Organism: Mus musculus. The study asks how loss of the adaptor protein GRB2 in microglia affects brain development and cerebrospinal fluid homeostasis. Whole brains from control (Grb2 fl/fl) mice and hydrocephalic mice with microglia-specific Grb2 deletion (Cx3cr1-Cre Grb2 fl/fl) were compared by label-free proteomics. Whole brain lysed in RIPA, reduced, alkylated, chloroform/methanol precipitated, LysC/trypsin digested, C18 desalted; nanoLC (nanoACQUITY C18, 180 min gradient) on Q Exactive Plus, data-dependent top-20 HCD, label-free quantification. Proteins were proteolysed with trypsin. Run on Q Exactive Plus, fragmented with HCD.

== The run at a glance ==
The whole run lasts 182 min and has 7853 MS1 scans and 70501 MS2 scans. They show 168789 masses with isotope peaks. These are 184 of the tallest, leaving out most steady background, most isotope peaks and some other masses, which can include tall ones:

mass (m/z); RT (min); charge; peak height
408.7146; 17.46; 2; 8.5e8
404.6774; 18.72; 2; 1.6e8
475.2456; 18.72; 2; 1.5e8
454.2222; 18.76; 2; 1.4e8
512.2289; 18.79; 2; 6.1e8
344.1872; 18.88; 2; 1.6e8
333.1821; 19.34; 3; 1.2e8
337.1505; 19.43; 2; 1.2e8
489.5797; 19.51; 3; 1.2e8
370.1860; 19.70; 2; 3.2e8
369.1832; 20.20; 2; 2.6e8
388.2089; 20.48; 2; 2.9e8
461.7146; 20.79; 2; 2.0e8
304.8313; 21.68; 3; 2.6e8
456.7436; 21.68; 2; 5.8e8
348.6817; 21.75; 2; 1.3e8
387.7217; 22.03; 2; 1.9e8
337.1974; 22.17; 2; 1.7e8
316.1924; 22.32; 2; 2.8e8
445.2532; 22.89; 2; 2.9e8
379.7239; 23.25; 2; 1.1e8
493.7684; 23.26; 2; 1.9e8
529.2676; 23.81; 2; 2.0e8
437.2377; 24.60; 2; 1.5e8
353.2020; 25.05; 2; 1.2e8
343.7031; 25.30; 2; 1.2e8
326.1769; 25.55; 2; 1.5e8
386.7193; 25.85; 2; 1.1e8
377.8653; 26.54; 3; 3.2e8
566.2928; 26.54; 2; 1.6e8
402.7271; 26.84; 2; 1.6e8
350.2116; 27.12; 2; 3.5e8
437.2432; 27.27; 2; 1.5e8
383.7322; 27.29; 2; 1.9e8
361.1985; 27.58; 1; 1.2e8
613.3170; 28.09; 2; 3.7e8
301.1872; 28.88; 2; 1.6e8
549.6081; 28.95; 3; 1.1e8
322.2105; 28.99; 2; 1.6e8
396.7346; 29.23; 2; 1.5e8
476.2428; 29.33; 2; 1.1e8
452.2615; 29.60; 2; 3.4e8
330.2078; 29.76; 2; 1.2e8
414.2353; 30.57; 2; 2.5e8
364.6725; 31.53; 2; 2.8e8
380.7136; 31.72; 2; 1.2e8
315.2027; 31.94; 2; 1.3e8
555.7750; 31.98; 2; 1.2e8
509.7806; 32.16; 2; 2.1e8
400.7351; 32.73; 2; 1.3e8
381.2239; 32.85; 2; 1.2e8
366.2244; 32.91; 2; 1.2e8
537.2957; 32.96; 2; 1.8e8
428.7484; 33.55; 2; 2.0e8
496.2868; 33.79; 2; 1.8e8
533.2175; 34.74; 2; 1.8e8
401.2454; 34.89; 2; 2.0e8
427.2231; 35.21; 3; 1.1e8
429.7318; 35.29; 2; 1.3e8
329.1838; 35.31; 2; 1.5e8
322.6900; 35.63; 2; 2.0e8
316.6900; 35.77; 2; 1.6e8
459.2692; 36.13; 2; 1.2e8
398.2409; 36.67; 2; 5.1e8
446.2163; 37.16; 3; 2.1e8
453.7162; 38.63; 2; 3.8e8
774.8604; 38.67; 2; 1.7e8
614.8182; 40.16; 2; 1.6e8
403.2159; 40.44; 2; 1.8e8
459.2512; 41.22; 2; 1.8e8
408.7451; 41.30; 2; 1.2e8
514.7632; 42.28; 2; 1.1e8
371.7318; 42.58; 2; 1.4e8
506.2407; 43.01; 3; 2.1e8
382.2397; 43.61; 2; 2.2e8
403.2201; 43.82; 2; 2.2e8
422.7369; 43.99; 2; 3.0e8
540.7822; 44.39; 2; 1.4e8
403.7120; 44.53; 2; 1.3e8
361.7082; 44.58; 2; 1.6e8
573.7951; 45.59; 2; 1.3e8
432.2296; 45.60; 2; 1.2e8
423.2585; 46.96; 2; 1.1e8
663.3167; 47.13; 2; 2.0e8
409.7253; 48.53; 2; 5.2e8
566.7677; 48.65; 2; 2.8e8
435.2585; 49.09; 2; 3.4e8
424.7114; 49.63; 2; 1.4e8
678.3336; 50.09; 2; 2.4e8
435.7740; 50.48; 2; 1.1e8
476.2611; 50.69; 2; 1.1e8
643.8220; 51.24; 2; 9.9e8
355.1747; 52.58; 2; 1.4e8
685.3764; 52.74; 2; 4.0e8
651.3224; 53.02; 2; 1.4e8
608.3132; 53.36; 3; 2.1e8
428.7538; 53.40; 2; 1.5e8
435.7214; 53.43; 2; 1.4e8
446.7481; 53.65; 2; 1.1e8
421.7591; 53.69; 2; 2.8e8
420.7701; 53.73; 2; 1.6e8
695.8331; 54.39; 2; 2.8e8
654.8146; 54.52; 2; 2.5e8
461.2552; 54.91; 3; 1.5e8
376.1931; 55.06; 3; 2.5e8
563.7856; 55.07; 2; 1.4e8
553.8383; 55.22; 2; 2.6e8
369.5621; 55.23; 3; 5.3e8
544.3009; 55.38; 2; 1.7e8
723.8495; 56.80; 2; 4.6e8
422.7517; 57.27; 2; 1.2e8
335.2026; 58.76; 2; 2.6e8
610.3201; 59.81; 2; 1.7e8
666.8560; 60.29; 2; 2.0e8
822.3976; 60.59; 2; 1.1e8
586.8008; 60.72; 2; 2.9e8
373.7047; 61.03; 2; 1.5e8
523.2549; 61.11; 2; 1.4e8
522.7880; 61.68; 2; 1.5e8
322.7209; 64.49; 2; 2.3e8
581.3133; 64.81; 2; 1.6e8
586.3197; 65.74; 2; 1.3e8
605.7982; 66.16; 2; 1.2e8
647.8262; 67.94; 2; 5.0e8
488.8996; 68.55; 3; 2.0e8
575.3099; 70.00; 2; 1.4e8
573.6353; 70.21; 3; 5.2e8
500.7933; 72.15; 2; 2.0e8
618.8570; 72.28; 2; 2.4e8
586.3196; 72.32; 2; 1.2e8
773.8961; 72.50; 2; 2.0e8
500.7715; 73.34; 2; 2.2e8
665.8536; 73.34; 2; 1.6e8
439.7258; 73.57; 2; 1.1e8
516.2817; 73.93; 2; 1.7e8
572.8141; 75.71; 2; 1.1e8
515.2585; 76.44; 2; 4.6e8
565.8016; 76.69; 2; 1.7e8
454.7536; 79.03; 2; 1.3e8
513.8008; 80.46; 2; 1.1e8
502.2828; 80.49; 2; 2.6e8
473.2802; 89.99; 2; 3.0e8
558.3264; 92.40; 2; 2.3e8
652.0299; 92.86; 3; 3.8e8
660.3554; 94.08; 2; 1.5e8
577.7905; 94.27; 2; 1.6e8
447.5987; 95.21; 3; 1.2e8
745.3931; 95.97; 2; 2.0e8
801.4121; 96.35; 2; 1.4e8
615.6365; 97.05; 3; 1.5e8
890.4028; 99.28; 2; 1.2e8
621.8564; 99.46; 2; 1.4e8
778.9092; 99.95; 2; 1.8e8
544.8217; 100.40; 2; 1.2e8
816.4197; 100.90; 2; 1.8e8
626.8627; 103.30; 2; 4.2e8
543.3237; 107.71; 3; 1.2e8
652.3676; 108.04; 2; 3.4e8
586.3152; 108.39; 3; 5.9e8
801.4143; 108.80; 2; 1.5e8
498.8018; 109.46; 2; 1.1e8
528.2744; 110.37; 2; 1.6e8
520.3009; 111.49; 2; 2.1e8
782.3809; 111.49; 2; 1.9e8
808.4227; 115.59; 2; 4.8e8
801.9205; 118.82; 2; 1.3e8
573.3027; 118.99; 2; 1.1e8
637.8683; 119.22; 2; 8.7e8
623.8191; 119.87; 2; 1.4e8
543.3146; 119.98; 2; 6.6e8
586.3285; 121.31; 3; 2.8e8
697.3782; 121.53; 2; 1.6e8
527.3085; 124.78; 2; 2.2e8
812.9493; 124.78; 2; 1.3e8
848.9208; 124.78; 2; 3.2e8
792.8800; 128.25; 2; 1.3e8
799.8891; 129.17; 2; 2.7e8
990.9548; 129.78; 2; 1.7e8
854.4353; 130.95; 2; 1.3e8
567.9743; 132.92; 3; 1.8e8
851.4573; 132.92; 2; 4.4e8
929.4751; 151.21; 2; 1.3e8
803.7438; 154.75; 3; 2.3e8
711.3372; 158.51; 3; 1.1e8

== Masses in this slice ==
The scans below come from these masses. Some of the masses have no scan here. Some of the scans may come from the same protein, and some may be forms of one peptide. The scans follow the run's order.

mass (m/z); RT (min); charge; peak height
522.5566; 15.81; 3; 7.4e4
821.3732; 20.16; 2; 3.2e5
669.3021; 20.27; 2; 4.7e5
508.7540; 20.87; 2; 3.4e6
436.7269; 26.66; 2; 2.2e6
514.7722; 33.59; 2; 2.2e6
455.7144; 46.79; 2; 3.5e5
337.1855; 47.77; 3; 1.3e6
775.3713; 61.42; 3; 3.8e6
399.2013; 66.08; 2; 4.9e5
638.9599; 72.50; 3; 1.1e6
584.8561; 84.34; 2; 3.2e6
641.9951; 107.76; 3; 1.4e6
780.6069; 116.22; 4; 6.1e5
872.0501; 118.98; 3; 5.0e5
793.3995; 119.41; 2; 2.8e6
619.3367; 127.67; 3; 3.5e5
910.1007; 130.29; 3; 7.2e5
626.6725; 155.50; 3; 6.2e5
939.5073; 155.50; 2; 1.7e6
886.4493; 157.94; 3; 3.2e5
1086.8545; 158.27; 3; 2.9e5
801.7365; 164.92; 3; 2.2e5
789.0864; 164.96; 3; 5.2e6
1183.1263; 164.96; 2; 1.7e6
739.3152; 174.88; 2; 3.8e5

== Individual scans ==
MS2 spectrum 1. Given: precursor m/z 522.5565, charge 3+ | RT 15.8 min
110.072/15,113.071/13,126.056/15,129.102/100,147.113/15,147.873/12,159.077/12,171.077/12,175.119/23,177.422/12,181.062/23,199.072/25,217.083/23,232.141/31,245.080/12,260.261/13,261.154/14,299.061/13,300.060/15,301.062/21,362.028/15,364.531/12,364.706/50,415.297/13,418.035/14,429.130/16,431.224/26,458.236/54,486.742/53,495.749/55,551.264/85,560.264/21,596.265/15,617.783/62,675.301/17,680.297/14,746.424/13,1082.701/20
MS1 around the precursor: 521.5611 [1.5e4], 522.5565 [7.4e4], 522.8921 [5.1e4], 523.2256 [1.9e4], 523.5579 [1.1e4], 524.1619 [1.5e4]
Candidate: ESDDEEDEEKKGR 0.99
Source protein: Transmembrane protein 132B (Tmem132b, F7BAB2)
Peak assignments: {"y1": 175.119, "y2": 232.141, "y6": 746.424, "y7^2": 431.224, "y8^2": 495.749, "y9^2": 560.264, "y10^2": 617.783, "y11^2": 675.301, "b2": 217.083, "y6-H2O^2": 364.706, "y8-H2O^2": 486.742, "y9-H2O^2": 551.264, "b2-H2O": 199.072, "b4-H2O": 429.130}

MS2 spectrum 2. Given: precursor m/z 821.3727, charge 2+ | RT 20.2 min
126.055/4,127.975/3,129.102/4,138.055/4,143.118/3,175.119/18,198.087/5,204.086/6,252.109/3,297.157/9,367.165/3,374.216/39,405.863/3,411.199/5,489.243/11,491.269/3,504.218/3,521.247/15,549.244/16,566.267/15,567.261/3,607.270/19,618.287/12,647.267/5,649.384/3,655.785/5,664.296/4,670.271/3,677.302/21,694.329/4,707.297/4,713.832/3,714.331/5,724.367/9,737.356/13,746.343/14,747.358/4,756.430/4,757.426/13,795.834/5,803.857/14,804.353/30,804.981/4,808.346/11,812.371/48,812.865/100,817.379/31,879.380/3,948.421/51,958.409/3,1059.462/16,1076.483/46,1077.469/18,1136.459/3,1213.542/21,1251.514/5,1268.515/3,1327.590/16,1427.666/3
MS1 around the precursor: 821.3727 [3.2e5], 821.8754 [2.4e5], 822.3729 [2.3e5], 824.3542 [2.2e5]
Candidate: QSVNHQMAQEDAQR 0.99
Source protein: Annexin A7 (Anxa7, Q07076)
Peak assignments: {"y1": 175.119, "y3": 374.216, "y4": 489.243, "y5": 618.287, "y6": 746.343, "y7": 817.379, "y8": 948.421, "y9": 1076.483, "y10": 1213.542, "y10^2": 607.270, "y11": 1327.590, "y11^2": 664.296, "y12^2": 713.832, "b5": 566.267, "b6": 694.329, "y9-NH3": 1059.462, "y11-NH3^2": 655.785, "b2-H2O": 198.087, "b3-H2O": 297.157, "b4-H2O": 411.199, "b5-NH3": 549.244, "b6-NH3": 677.302, "b7-NH3": 808.346, "b8-NH3": 879.380, "b9-NH3^2": 504.218, "b11-NH3": 1251.514, "precursor-H2O^2": 812.371, "precursor-NH3^2": 812.865, "int. NH": 252.109, "y12^2 13C": 714.331}

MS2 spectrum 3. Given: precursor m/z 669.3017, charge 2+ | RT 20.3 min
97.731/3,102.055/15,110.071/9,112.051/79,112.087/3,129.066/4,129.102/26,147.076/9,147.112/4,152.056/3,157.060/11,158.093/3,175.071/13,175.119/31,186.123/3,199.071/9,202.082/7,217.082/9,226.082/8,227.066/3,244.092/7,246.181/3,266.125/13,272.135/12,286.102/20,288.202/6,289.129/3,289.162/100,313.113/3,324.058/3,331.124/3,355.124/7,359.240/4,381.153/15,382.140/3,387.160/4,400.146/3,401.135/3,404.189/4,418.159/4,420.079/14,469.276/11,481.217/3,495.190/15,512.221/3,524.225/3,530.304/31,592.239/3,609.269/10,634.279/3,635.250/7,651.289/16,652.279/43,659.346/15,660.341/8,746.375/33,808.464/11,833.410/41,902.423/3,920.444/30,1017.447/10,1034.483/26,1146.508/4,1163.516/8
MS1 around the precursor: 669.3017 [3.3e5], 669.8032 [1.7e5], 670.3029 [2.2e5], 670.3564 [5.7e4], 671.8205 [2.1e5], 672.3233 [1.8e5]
Candidate: SSENSSSEGNALR 0.99
Source protein: Guanine nucleotide exchange factor DBS (Mcf2l, Q64096)
Peak assignments: {"y1": 175.119, "y2": 288.202, "y3": 359.240, "y5": 530.304, "y6": 659.346, "y7": 746.375, "y8": 833.410, "y9": 920.444, "y10": 1034.483, "y11": 1163.516, "b2": 175.071, "b4": 418.159, "y1-NH3": 158.093, "y9-H2O": 902.423, "y10-NH3": 1017.447, "y11-NH3": 1146.508, "b2-H2O": 157.060, "b3-H2O": 286.102, "b4-H2O": 400.146, "b4-NH3": 401.135, "a2": 147.076, "int. SEN-H2O": 313.113, "int. SEN": 331.124, "immonium E": 102.055, "immonium R-NH3": 112.087}

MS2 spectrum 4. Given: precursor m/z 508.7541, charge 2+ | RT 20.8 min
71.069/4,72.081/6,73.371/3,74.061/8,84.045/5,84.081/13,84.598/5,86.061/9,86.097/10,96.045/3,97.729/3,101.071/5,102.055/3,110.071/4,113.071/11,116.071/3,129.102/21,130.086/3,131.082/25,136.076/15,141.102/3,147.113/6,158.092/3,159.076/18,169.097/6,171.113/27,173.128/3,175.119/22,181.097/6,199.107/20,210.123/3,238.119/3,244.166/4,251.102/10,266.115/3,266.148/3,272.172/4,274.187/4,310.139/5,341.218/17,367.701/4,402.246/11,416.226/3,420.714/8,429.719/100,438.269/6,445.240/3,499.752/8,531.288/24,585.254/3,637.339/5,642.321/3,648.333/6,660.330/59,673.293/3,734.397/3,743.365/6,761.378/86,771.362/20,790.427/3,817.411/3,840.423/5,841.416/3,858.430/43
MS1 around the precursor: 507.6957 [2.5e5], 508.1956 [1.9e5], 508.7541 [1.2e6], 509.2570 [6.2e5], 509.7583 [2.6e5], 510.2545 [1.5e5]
Candidate: GTPTEEQVR 0.99
Source protein: RasGAP-activating-like protein 1 (Rasal1, Q9Z268)
Peak assignments: {"y1": 175.119, "y2": 274.187, "y3": 402.246, "y4": 531.288, "y4^2": 266.148, "y5": 660.330, "y6": 761.378, "y7": 858.430, "y7^2": 429.719, "b2": 159.076, "y1-NH3": 158.092, "y5-H2O": 642.321, "y6-H2O": 743.365, "y7-H2O": 840.423, "y7-H2O^2": 420.714, "b3-H2O": 238.119, "a2": 131.082, "precursor-H2O^2": 499.752, "int. TP-CO": 171.113, "int. TP-H2O": 181.097, "int. TP": 199.107, "int. PTEEQ": 585.254, "immonium V": 72.081, "immonium T": 74.061, "immonium E-H2O": 84.045, "immonium Q": 101.071, "immonium E": 102.055}

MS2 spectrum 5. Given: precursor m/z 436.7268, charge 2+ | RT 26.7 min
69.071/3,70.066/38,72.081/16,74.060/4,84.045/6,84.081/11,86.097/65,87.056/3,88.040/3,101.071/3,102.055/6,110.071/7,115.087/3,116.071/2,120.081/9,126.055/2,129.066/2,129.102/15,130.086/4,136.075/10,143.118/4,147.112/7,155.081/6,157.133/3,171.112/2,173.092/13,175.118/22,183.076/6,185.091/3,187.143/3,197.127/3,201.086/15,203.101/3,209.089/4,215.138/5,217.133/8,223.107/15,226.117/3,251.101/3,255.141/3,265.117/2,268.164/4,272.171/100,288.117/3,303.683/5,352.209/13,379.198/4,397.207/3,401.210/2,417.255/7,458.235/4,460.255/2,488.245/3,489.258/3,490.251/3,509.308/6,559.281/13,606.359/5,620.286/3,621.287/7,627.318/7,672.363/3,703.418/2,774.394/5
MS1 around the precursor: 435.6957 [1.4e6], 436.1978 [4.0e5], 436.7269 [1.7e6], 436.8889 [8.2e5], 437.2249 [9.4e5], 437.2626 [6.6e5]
Candidate: EAITADPR 0.98
Source protein: RasGAP-activating-like protein 1 (Rasal1, Q9Z268)
Peak assignments: {"y1": 175.118, "y2": 272.171, "y4": 458.235, "y5": 559.281, "y6": 672.363, "b2": 201.086, "y2-NH3": 255.141, "b2-H2O": 183.076, "b4-H2O": 397.207, "a1": 102.055, "a2": 173.092, "int. IT-CO": 187.143, "int. IT-H2O": 197.127, "int. IT": 215.138, "int. TAD": 288.117, "immonium P": 70.066, "immonium T": 74.060, "immonium E-H2O": 84.045, "immonium L/I": 86.097, "immonium D": 88.040}

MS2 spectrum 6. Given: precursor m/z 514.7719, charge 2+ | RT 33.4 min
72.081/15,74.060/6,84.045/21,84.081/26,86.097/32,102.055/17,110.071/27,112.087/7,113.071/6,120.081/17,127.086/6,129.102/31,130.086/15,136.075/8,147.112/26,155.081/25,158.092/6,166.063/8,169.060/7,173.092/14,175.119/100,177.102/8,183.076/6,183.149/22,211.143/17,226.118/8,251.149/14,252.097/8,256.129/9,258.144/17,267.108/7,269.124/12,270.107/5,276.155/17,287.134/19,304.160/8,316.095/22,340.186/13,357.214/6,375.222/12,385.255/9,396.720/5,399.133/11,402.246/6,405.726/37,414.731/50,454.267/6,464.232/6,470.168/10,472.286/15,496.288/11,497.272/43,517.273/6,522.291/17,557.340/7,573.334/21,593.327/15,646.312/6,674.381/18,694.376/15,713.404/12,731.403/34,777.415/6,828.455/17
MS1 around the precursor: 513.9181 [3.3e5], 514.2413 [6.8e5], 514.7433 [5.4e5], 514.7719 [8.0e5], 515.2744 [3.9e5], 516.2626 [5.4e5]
Candidate: EAPGTTSPLR 0.99
Source protein: RasGAP-activating-like protein 1 (Rasal1, Q9Z268)
Peak assignments: {"y1": 175.119, "y3": 385.255, "y4": 472.286, "y5": 573.334, "y6": 674.381, "y7": 731.403, "y8": 828.455, "y8^2": 414.731, "y1-NH3": 158.092, "y8-H2O^2": 405.726, "b2-H2O": 183.076, "a1": 102.055, "a2": 173.092, "int. APG": 226.118, "int. PGT": 256.129, "immonium T": 74.060, "immonium E-H2O": 84.045, "immonium L/I": 86.097, "immonium R-NH3": 112.087}

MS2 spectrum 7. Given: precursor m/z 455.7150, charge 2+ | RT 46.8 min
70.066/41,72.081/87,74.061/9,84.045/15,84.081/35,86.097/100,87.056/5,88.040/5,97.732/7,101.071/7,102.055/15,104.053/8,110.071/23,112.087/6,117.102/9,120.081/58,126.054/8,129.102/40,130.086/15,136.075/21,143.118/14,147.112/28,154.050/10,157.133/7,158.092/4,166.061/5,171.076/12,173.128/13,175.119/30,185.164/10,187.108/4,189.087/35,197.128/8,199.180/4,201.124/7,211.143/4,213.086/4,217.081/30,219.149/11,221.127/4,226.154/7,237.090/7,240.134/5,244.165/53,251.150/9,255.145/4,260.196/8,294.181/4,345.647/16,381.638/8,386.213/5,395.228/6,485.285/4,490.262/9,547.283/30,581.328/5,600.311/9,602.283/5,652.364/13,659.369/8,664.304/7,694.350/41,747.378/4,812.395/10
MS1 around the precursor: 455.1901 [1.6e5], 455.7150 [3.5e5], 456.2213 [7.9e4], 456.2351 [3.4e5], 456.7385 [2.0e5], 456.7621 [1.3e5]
Candidate: SEFGSLDR 0.95
Source protein: Transport and Golgi organization protein 1 homolog (Mia3, Q8BI84)
Peak assignments: {"y1": 175.119, "y4": 490.262, "y5": 547.283, "y6": 694.350, "b2": 217.081, "y1-NH3": 158.092, "a2": 189.087, "immonium E-H2O": 84.045, "immonium L/I": 86.097, "immonium D": 88.040, "immonium E": 102.055, "immonium R-NH3": 112.087, "immonium F": 120.081}

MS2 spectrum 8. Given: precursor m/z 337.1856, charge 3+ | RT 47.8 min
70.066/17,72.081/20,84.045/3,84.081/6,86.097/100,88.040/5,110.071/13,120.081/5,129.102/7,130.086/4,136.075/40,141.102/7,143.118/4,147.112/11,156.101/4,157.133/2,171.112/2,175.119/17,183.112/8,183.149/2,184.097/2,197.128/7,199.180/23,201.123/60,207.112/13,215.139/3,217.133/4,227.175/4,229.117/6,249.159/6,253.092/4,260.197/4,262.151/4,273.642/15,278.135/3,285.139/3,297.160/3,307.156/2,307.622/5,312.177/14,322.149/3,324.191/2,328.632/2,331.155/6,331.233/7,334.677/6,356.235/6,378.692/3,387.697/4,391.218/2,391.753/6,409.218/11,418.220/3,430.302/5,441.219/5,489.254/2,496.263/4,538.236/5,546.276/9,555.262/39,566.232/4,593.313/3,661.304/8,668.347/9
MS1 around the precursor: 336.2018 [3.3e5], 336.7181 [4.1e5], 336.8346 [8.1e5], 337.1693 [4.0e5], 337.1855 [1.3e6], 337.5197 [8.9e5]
Candidate: VEILNEHR 0.50 or DLLINEHR 0.35
Peak assignments, taking the likeliest candidate: {"y1": 175.119, "y2": 312.177, "y3": 441.219, "y4": 555.262, "y4^2": 278.135, "y5": 668.347, "y5^2": 334.677, "y6^2": 391.218, "b2": 229.117, "b7^2": 418.220, "y4-NH3": 538.236, "b3-H2O": 324.191, "a2": 201.123, "int. IL-CO": 199.180, "int. IL": 227.175, "immonium V": 72.081, "immonium E-H2O": 84.045, "immonium L/I": 86.097, "immonium H": 110.071}

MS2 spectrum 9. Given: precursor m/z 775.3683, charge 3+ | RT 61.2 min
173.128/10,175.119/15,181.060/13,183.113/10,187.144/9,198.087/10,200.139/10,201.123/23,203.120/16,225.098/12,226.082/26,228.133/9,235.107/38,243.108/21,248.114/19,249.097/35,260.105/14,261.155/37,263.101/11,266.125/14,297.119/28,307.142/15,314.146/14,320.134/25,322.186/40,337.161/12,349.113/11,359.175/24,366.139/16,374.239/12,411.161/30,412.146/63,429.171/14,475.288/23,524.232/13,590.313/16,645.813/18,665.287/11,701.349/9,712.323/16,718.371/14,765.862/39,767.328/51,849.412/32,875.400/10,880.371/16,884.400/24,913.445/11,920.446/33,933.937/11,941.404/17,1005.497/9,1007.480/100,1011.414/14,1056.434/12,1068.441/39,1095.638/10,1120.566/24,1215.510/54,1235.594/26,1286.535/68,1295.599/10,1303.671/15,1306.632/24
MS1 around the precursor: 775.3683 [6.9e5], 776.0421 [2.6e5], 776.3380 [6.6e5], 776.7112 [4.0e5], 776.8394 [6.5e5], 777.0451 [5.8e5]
Candidate: VMQVVTQDGAGTSHTTYLQC[Carbamidomethyl]K 0.75
Source protein: RasGAP-activating-like protein 1 (Rasal1, Q9Z268), if the peptide is right
Peak assignments: {"y2": 307.142, "y7": 913.445, "y11": 1295.599, "y13^2": 712.323, "y16^2": 884.400, "y17^2": 933.937, "b3": 359.175, "y16-H2O^2": 875.400, "a2": 203.120}

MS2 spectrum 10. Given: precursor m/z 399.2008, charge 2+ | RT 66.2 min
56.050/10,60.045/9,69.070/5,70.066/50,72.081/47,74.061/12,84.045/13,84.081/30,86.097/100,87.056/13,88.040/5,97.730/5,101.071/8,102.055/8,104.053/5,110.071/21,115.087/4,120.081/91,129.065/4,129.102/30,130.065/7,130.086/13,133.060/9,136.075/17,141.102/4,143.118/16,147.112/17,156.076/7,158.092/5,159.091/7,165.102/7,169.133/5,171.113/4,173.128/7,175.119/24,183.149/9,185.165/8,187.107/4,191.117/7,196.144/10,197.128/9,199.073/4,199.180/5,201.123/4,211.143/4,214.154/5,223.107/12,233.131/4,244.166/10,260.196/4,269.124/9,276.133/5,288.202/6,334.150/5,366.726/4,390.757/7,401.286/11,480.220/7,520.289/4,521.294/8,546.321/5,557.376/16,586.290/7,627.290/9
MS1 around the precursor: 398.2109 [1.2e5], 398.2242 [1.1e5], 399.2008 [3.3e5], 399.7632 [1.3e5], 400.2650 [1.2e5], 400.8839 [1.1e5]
Candidate: GIFSSMR 0.80
Source protein: APC membrane recruitment protein 2 (Amer2, Q8CCJ4), if the peptide is right
Peak assignments: {"y1": 175.119, "y4": 480.220, "y5": 627.290, "b2": 171.113, "y1-NH3": 158.092, "a2": 143.118, "immonium S": 60.045, "immonium L/I": 86.097, "immonium M": 104.053, "immonium F": 120.081}

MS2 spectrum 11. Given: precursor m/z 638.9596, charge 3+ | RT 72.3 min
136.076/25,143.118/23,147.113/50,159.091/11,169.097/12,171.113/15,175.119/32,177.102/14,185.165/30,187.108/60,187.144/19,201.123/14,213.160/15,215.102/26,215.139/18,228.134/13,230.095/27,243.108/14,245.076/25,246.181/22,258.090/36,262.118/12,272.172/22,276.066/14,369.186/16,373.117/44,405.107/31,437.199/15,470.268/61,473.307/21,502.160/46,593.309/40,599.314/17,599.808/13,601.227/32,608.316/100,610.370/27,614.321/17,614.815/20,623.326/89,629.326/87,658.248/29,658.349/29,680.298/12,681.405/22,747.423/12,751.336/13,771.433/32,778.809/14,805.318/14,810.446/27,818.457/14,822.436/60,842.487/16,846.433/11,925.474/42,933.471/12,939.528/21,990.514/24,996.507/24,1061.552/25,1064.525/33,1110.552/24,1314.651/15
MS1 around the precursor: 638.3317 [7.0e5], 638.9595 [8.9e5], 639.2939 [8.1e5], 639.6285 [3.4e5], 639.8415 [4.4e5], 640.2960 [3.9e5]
Candidate: PC[Carbamidomethyl]DEVGFNADEAHNIVK 0.99
Source protein: Dynein light chain Tctex-type 3 (Dynlt3, P56387)
Peak assignments: {"y1": 147.113, "y2": 246.181, "y4": 473.307, "y5": 610.370, "y6": 681.405, "y7": 810.446, "y8": 925.474, "y9": 996.507, "y10": 1110.552, "y12": 1314.651, "b2": 258.090, "b3": 373.117, "b4": 502.160, "b5": 601.227, "b6": 658.248, "b7": 805.318, "b14^2": 778.809, "a2": 230.095, "int. C[Carbamidomethyl]DE": 405.107}

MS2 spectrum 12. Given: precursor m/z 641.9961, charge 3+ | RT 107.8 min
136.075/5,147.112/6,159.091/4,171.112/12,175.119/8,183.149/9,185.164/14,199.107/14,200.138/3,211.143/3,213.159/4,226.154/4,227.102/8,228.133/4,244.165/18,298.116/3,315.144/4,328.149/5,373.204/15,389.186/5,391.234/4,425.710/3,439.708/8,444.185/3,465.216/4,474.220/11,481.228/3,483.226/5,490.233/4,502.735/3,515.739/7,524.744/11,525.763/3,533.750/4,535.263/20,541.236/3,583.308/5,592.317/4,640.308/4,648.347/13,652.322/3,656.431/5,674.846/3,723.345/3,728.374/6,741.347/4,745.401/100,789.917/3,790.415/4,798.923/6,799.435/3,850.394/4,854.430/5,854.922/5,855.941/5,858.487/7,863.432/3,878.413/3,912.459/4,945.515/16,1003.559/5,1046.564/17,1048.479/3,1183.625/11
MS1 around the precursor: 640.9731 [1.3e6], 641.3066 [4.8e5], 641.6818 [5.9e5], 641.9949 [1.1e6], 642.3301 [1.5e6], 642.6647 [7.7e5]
Candidate: TPEWQVHTSIPLSC[Carbamidomethyl]IR 0.99
Source protein: RasGAP-activating-like protein 1 (Rasal1, Q9Z268)
Peak assignments: {"y1": 175.119, "y4": 535.263, "y5": 648.347, "y6": 745.401, "y6^2": 373.204, "y7": 858.487, "y8": 945.515, "y9": 1046.564, "y10": 1183.625, "y10^2": 592.317, "y13^2": 798.923, "y14^2": 863.432, "b2": 199.107, "b3": 328.149, "b7": 878.413, "b7^2": 439.708, "b8^2": 490.233, "b9^2": 533.750, "y6-NH3": 728.374, "y10-H2O^2": 583.308, "y13-H2O^2": 789.917, "y14-H2O^2": 854.430, "y14-NH3^2": 854.922, "b6-H2O": 723.345, "b8-H2O^2": 481.228, "b9-H2O": 1048.479, "b9-H2O^2": 524.744, "a2": 171.112, "int. IP-CO": 183.149, "int. QV-CO": 200.138, "int. IP": 211.143, "int. PE": 227.102, "int. QV": 228.133, "int. WQ": 315.144, "int. EWQ": 444.185, "int. PEWQ": 541.236, "int. PEWQV": 640.308, "immonium W": 159.091, "y13-H2O^2 13C": 790.415}

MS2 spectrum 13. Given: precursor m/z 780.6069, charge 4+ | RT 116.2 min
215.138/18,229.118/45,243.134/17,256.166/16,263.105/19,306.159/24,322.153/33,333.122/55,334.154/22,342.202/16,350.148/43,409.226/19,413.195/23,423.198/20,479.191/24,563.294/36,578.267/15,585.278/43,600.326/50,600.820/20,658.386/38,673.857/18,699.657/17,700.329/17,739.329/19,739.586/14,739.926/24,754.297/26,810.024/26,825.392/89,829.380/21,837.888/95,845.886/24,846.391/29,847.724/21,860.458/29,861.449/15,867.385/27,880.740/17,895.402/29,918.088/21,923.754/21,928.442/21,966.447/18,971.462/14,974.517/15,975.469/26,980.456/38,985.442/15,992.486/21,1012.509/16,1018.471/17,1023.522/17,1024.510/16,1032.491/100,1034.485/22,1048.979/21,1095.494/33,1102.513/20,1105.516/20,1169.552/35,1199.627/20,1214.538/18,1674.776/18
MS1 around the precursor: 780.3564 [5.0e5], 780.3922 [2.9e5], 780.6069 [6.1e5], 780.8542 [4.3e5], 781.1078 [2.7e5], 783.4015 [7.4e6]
Candidate: MSGSFYFVIVGHHDNPVFEMEFLPPGK and a potassium ion in place of a proton (+37.956 Da), position not fixed by the fragments 0.35
Source protein: Trafficking protein particle complex subunit 2 (Trappc2, Q9CQP2), if the peptide is right
Peak assignments: {"y5^2": 256.166, "y6": 658.386, "y7": 825.392, "y7^2": 413.195, "y14^2": 829.380, "y16^2": 966.447, "b9": 1032.491, "b15^2": 846.391, "y10-H2O": 1214.538, "b15-NH3^2": 837.888}

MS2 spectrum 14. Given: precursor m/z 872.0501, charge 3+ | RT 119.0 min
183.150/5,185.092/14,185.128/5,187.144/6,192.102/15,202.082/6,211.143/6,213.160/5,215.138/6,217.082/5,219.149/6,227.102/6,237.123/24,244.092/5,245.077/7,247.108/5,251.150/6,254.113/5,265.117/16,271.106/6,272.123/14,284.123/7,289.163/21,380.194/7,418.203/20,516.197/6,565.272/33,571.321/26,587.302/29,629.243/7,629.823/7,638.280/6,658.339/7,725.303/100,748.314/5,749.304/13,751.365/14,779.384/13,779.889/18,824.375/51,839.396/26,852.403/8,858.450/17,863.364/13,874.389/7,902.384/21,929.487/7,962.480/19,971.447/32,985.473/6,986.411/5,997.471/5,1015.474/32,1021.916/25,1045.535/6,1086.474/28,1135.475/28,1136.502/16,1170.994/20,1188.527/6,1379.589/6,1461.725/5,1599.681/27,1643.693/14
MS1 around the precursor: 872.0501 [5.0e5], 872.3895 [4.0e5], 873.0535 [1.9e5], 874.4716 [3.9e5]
Candidate: YTEEELHIPADETDFVC[Carbamidomethyl]FEGGR 0.90
Source protein: Transport and Golgi organization protein 1 homolog (Mia3, Q8BI84)
Peak assignments: {"y3": 289.163, "y4": 418.203, "y5": 565.272, "y6": 725.303, "y7": 824.375, "y8": 971.447, "y9": 1086.474, "y14": 1599.681, "b2": 265.117, "b7": 902.384, "b8": 1015.474, "b14": 1643.693, "b2-H2O": 247.108, "b8-H2O": 997.471, "a2": 237.123, "a7": 874.389, "int. IP-CO": 183.150, "int. IP": 211.143, "int. TD": 217.082, "int. EGG": 244.092, "int. DE": 245.077, "int. LH": 251.150, "int. PAD": 284.123, "int. ELH": 380.194, "int. PADETD": 629.243}

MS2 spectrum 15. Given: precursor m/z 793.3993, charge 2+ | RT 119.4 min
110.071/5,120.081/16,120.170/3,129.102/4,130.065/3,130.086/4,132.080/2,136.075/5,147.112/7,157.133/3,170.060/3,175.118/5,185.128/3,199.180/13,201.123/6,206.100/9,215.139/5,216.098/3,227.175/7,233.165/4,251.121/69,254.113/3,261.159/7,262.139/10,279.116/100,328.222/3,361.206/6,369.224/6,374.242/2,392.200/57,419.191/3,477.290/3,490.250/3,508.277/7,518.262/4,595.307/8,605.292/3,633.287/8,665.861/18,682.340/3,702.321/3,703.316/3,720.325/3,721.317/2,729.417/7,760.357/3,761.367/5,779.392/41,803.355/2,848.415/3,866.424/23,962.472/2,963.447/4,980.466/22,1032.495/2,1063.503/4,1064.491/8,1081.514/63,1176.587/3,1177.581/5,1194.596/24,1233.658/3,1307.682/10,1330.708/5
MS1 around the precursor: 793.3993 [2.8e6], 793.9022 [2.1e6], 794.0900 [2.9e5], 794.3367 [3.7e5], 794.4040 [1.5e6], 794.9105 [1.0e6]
Candidate: MFLITNSPSSFVDK 0.99
Source protein: 5'-nucleotidase domain-containing protein 3 (Nt5dc3, Q3UHB1)
Peak assignments: {"y1": 147.112, "y2": 262.139, "y3": 361.206, "y4": 508.277, "y5": 595.307, "y6": 682.340, "y7": 779.392, "y8": 866.424, "y9": 980.466, "y10": 1081.514, "y11": 1194.596, "y12": 1307.682, "b2": 279.116, "b3": 392.200, "y1-H2O": 129.102, "y1-NH3": 130.086, "y8-H2O": 848.415, "y9-NH3": 963.447, "y10-H2O": 1063.503, "y10-NH3": 1064.491, "y11-H2O": 1176.587, "y11-NH3": 1177.581, "a2": 251.121, "int. LI-CO": 199.180, "int. IT": 215.139, "int. TN": 216.098, "int. LI": 227.175, "int. FL-CO": 233.165, "int. FL": 261.159, "int. LIT": 328.222, "int. FLI": 374.242, "int. PSSF": 419.191, "int. PSSFV": 518.262, "int. PSSFVD": 633.287, "immonium F": 120.081}

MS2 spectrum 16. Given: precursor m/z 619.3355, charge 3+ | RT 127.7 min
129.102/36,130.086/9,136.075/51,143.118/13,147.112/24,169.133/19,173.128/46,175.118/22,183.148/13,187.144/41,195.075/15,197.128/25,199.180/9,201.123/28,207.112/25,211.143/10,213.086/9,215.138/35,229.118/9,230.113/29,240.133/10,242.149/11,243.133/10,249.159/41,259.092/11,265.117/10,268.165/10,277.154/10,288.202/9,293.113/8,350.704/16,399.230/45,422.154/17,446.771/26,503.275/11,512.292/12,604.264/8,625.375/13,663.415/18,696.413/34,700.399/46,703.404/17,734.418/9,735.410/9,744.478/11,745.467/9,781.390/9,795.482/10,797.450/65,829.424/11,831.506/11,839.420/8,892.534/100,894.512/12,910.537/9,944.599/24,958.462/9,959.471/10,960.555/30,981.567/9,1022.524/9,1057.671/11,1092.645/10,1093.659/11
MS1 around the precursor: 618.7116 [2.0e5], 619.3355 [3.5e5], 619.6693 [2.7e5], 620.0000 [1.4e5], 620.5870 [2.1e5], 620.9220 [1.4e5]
Candidate: TQYEEISIPVALLSHR 0.99
Source protein: Signal peptide peptidase-like 2B (Sppl2b, Q3TD49)
Peak assignments: {"y1": 175.118, "y4": 512.292, "y5": 625.375, "y6": 696.413, "y7": 795.482, "y8": 892.534, "y8^2": 446.771, "y10": 1092.645, "b2": 230.113, "b2-NH3": 213.086, "int. PVA": 268.165, "int. YEE": 422.154, "immonium Y": 136.075}

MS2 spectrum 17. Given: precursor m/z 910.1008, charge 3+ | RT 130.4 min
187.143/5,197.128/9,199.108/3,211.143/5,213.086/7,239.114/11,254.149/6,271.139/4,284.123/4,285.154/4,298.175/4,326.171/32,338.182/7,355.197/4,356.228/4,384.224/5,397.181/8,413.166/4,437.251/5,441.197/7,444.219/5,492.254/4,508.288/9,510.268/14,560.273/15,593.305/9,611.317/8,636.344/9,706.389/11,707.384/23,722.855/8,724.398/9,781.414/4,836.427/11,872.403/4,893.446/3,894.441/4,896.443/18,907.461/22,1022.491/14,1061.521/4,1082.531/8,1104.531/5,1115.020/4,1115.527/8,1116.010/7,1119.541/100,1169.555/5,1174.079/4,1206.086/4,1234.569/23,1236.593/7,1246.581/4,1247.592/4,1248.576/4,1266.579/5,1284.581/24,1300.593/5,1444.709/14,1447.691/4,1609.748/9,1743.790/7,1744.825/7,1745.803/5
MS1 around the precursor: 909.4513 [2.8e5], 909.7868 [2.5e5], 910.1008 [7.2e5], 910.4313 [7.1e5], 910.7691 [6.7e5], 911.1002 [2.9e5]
Candidate: THSAITLGDWSDPLDPDAEAQAVYR 0.99
Source protein: RasGAP-activating-like protein 1 (Rasal1, Q9Z268)
Peak assignments: {"y2": 338.182, "y3": 437.251, "y4": 508.288, "y5": 636.344, "y6": 707.384, "y7": 836.427, "y8": 907.461, "y9": 1022.491, "y10": 1119.541, "y10^2": 560.273, "y11": 1234.569, "y13": 1444.709, "y13^2": 722.855, "b2": 239.114, "b4": 397.181, "b5": 510.268, "b6": 611.317, "b7": 724.398, "b8": 781.414, "b9": 896.443, "b10": 1082.531, "b11": 1169.555, "b12": 1284.581, "b15": 1609.748, "y23-H2O^2": 1236.593, "b5-H2O": 492.254, "b6-H2O": 593.305, "b7-H2O": 706.389, "b12-H2O": 1266.579, "int. PL": 211.143, "int. DP": 213.086, "int. AQA": 271.139, "int. PDA": 284.123, "int. DPL": 326.171, "int. PDAE": 413.166, "int. DPLD": 441.197}

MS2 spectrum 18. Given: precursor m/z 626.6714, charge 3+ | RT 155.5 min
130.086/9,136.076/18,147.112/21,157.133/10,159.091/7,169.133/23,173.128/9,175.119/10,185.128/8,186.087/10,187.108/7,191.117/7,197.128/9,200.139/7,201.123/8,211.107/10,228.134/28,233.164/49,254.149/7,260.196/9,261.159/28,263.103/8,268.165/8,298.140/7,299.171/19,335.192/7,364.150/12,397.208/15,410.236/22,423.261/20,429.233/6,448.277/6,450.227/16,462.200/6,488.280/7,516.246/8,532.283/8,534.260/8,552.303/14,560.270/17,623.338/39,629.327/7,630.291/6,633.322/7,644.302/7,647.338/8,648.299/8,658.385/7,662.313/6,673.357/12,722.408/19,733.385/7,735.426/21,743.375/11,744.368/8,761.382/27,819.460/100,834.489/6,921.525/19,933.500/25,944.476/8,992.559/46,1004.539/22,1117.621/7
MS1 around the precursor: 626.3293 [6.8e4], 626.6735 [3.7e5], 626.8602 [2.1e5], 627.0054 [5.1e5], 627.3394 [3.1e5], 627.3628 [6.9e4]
Candidate: VQAFDSLLANPVAEYLK 0.99
Source protein: Adenylyl cyclase-associated protein 1 (Cap1, P40124)
Peak assignments: {"y1": 147.112, "y2": 260.196, "y3": 423.261, "y4": 552.303, "y5": 623.338, "y6": 722.408, "y7": 819.460, "y7^2": 410.236, "y8": 933.500, "y9": 1004.539, "y10": 1117.621, "b2": 228.134, "b3": 299.171, "b6": 648.299, "b7": 761.382, "y1-NH3": 130.086, "b2-NH3": 211.107, "b6-H2O": 630.291, "b7-H2O": 743.375, "a2": 200.139, "a7": 733.385, "int. LA-CO": 157.133, "int. PV-CO": 169.133, "int. SL-CO": 173.128, "int. LA": 185.128, "int. AN": 186.087, "int. PV": 197.128, "int. SL": 201.123, "int. FD": 263.103, "int. PVA": 268.165, "int. AEY": 364.150, "int. PVAE": 397.208, "int. DSLL": 429.233, "int. QAFD": 462.200, "int. PVAEY": 560.270, "int. PVAEYL": 673.357, "immonium Y": 136.076}

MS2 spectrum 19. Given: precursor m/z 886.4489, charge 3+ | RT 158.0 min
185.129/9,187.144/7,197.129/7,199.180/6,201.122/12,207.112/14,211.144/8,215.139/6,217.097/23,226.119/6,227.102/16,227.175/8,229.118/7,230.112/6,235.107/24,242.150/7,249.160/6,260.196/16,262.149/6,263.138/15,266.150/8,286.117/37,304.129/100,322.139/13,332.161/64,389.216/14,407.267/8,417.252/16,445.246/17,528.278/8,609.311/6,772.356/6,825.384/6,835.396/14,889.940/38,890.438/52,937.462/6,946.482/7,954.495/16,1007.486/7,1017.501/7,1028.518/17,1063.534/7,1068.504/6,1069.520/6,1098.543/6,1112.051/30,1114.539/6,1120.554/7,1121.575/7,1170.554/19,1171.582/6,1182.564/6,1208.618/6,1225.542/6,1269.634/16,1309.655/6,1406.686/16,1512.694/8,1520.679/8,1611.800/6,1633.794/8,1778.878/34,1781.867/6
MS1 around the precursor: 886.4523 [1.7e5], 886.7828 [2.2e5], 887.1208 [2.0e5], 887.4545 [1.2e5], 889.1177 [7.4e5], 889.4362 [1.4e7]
Candidate: FSSLPAYLPAGFHVTDAEEAFFLK 0.99
Source protein: Transmembrane protein 132B (Tmem132b, F7BAB2)
Peak assignments: {"y2": 260.196, "y3": 407.267, "y8": 954.495, "y9": 1069.520, "y10": 1170.554, "y11": 1269.634, "y12": 1406.686, "y16": 1778.878, "y16^2": 889.940, "y17^2": 946.482, "y19^2": 1063.534, "y20^2": 1112.051, "b2": 235.107, "b3": 322.139, "y8-NH3": 937.462, "b2-H2O": 217.097, "b3-H2O": 304.129, "a2": 207.112, "int. SL": 201.122, "int. LP": 211.144, "int. PAG": 226.119, "int. PAY": 332.161, "int. LPAY": 445.246, "int. PAGFHV": 609.311, "y16^2 13C": 890.438}

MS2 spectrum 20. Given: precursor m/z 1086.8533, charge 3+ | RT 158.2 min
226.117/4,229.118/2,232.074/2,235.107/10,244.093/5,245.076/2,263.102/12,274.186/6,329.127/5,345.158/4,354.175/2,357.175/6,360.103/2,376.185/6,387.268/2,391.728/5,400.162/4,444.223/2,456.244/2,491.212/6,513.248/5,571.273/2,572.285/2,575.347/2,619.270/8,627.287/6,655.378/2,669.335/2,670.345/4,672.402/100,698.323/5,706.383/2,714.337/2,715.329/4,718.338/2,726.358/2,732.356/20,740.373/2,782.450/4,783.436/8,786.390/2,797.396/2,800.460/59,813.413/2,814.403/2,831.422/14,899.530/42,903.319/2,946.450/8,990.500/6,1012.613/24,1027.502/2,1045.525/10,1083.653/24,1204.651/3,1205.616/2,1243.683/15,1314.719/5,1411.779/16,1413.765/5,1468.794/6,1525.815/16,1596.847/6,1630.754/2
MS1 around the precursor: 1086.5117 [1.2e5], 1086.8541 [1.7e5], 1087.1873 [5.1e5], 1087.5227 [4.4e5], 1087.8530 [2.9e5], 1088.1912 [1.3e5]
Candidate: DFLDQLVDVDEDEEAGGPAC[Carbamidomethyl]ALVQPSTIVR 0.99
Source protein: RasGAP-activating-like protein 1 (Rasal1, Q9Z268)
Peak assignments: {"y2": 274.186, "y3": 387.268, "y5": 575.347, "y6": 672.402, "y7": 800.460, "y8": 899.530, "y9": 1012.613, "y10": 1083.653, "y11": 1243.683, "y12": 1314.719, "y13": 1411.779, "y13^2": 706.383, "y14": 1468.794, "y15": 1525.815, "y16": 1596.847, "b2": 263.102, "b3": 376.185, "b4": 491.212, "b5": 619.270, "b6": 732.356, "b7": 831.422, "b8": 946.450, "b9": 1045.525, "y6-NH3": 655.378, "y7-H2O": 782.450, "y7-NH3": 783.436, "y7-H2O^2": 391.728, "b6-H2O": 714.337, "b6-NH3": 715.329, "b7-H2O": 813.413, "b7-NH3": 814.403, "b9-H2O": 1027.502, "a2": 235.107, "int. QP": 226.117, "int. LD": 229.118, "int. AC[Carbamidomethyl]": 232.074, "int. DQ": 244.093, "int. DE": 245.076, "int. PAC[Carbamidomethyl]": 329.127, "int. C[Carbamidomethyl]AL": 345.158, "int. LDQ": 357.175, "int. DED": 360.103, "int. PAC[Carbamidomethyl]A": 400.162, "int. C[Carbamidomethyl]ALV": 444.223, "int. DQLV": 456.244, "int. PAC[Carbamidomethyl]AL": 513.248}

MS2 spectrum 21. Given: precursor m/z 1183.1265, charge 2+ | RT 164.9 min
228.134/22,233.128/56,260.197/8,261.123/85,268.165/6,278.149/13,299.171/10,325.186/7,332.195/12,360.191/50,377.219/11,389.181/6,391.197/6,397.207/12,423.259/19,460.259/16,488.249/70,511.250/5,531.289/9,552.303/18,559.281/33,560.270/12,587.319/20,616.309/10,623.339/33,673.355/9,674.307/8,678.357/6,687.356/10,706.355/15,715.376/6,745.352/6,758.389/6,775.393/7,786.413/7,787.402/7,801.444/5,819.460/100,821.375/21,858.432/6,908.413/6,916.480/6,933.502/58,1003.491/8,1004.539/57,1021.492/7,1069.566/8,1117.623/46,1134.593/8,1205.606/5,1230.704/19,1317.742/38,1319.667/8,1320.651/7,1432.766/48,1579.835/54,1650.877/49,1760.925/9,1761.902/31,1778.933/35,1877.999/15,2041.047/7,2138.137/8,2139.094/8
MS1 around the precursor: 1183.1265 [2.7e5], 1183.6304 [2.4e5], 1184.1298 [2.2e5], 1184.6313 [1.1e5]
Compared with scan 18, the neutral mass is about 487.25 Da heavier. Shared peaks include that scan's y2, y3, y4, y5, y7, y8, y9 and y10. Moved by the same mass: that scan's b2 to 715.376 (b7 here), b3 to 786.413 (b8 here).
Candidate: GAVPYVQAFDSLLANPVAEYLK 0.99
Source protein: Adenylyl cyclase-associated protein 1 (Cap1, P40124)
Peak assignments: {"y2": 260.197, "y3": 423.259, "y4": 552.303, "y5": 623.339, "y7": 819.460, "y8": 933.502, "y9": 1004.539, "y10": 1117.623, "y11": 1230.704, "y12": 1317.742, "y14": 1579.835, "y15": 1650.877, "y16": 1778.933, "y17": 1877.999, "y18": 2041.047, "y19^2": 1069.566, "b3": 228.134, "b4": 325.186, "b5": 488.249, "b6": 587.319, "b7": 715.376, "b8": 786.413, "y7-H2O": 801.444, "y8-NH3": 916.480, "y16-H2O": 1760.925, "y16-NH3": 1761.902, "int. PY-CO": 233.128, "int. PY": 261.123, "int. AVP": 268.165, "int. VQA": 299.171, "int. VPY": 360.191, "int. YVQ": 391.197, "int. PVAE": 397.207, "int. PVAEY": 560.270, "int. PVAEYL": 673.355, "int. PYVQAF": 706.355}

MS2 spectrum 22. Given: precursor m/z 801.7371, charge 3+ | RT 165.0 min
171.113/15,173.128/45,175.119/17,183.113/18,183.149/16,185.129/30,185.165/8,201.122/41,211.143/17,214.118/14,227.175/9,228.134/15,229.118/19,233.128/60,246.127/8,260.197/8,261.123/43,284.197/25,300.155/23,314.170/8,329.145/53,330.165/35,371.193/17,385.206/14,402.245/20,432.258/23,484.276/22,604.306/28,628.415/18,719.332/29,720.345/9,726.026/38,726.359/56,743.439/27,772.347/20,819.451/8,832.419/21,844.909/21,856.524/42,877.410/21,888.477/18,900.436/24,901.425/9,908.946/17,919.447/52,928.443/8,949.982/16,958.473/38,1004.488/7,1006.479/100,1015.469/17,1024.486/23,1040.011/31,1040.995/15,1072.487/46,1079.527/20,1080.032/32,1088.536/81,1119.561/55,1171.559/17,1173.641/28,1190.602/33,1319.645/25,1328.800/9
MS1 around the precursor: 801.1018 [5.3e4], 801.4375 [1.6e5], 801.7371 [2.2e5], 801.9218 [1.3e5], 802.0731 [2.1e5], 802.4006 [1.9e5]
Candidate: GAVPYVQAFDSLLANPVAEYLK and a calcium ion in place of two protons (+37.947 Da), position not fixed by the fragments 0.35
Source protein: Adenylyl cyclase-associated protein 1 (Cap1, P40124), if the peptide is right
Peak assignments: {"y2": 260.197, "y7": 819.451, "y15^2": 844.909, "y16^2": 908.946, "y17^2": 958.473, "y18^2": 1040.011, "y19^2": 1088.536, "y19^3": 726.026, "b3": 228.134, "y16-NH3^2": 900.436, "y19-H2O^2": 1079.527, "y19-NH3^2": 1080.032, "y19^3 13C": 726.359}

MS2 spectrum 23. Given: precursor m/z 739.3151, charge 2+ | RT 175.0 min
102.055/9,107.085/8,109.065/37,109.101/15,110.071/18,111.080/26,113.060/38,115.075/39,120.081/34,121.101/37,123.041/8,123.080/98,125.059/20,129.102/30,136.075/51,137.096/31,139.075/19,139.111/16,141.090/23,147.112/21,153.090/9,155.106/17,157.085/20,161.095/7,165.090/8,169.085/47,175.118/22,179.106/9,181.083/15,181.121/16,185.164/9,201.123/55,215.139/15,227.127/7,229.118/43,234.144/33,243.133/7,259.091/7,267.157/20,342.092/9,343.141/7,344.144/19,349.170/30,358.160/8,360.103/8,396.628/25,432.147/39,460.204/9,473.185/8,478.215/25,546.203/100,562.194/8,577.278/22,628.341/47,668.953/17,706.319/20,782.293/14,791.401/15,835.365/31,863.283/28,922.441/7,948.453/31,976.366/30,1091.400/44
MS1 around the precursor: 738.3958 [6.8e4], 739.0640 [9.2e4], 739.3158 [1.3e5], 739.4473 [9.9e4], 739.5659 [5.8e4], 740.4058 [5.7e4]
Candidate: no reliable match

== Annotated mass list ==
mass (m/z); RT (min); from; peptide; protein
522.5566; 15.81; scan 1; ESDDEEDEEKKGR; Tmem132b
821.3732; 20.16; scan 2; QSVNHQMAQEDAQR; Anxa7
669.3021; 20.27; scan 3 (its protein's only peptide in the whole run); SSENSSSEGNALR; Mcf2l (rests on one peptide)
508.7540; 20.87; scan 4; GTPTEEQVR; Rasal1
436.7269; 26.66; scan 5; EAITADPR; Rasal1
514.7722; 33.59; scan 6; EAPGTTSPLR; Rasal1
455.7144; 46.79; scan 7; SEFGSLDR; Mia3
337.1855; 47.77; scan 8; VEILNEHR (uncertain); -
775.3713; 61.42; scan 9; VMQVVTQDGAGTSHTTYLQC[Carbamidomethyl]K (uncertain); Rasal1, if the peptide is right
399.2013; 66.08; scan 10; GIFSSMR (uncertain); Amer2, if the peptide is right
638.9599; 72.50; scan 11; PC[Carbamidomethyl]DEVGFNADEAHNIVK; Dynlt3
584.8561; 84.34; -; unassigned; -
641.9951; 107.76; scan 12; TPEWQVHTSIPLSC[Carbamidomethyl]IR; Rasal1
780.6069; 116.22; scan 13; MSGSFYFVIVGHHDNPVFEMEFLPPGK and a potassium ion in place of a proton (+37.956 Da), position not fixed by the fragments (only a guess); Trappc2, if the peptide is right
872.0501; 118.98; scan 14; YTEEELHIPADETDFVC[Carbamidomethyl]FEGGR; Mia3
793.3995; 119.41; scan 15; MFLITNSPSSFVDK; Nt5dc3
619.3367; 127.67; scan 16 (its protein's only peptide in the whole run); TQYEEISIPVALLSHR; Sppl2b (rests on one peptide)
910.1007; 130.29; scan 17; THSAITLGDWSDPLDPDAEAQAVYR; Rasal1
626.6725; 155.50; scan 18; VQAFDSLLANPVAEYLK; Cap1
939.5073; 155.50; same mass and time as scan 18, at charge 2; VQAFDSLLANPVAEYLK; Cap1
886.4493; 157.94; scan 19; FSSLPAYLPAGFHVTDAEEAFFLK; Tmem132b
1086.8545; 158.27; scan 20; DFLDQLVDVDEDEEAGGPAC[Carbamidomethyl]ALVQPSTIVR; Rasal1
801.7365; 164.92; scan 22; GAVPYVQAFDSLLANPVAEYLK + a calcium ion in place of two protons (+37.947 Da) (site open) (only a guess); Cap1, if the peptide is right
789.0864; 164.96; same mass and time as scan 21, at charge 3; GAVPYVQAFDSLLANPVAEYLK; Cap1
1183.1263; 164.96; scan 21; GAVPYVQAFDSLLANPVAEYLK; Cap1
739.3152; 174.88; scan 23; unassigned; -

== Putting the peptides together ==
- Scans 1 and 19: 2 peptides of Transmembrane protein 132B (Tmem132b, F7BAB2). These scans cover residues 34-57 and 550-562 of its 1078 residues.
- Scans 4, 5, 6, 12, 17 and 20: 6 peptides of RasGAP-activating-like protein 1 (Rasal1, Q9Z268). These scans cover residues 92-99, 188-197, 399-407, 539-568, 605-620 and 707-731 of its 799 residues. Scan 9 may belong here too.
- Scans 7 and 14: 2 peptides of Transport and Golgi organization protein 1 homolog (Mia3, Q8BI84). These scans cover residues 108-129 and 1729-1736 of its 1930 residues.
- Scans 18 and 21: 2 peptides of Adenylyl cyclase-associated protein 1 (Cap1, P40124). These scans cover residues 38-59 of its 474 residues. Scan 22 may belong here too.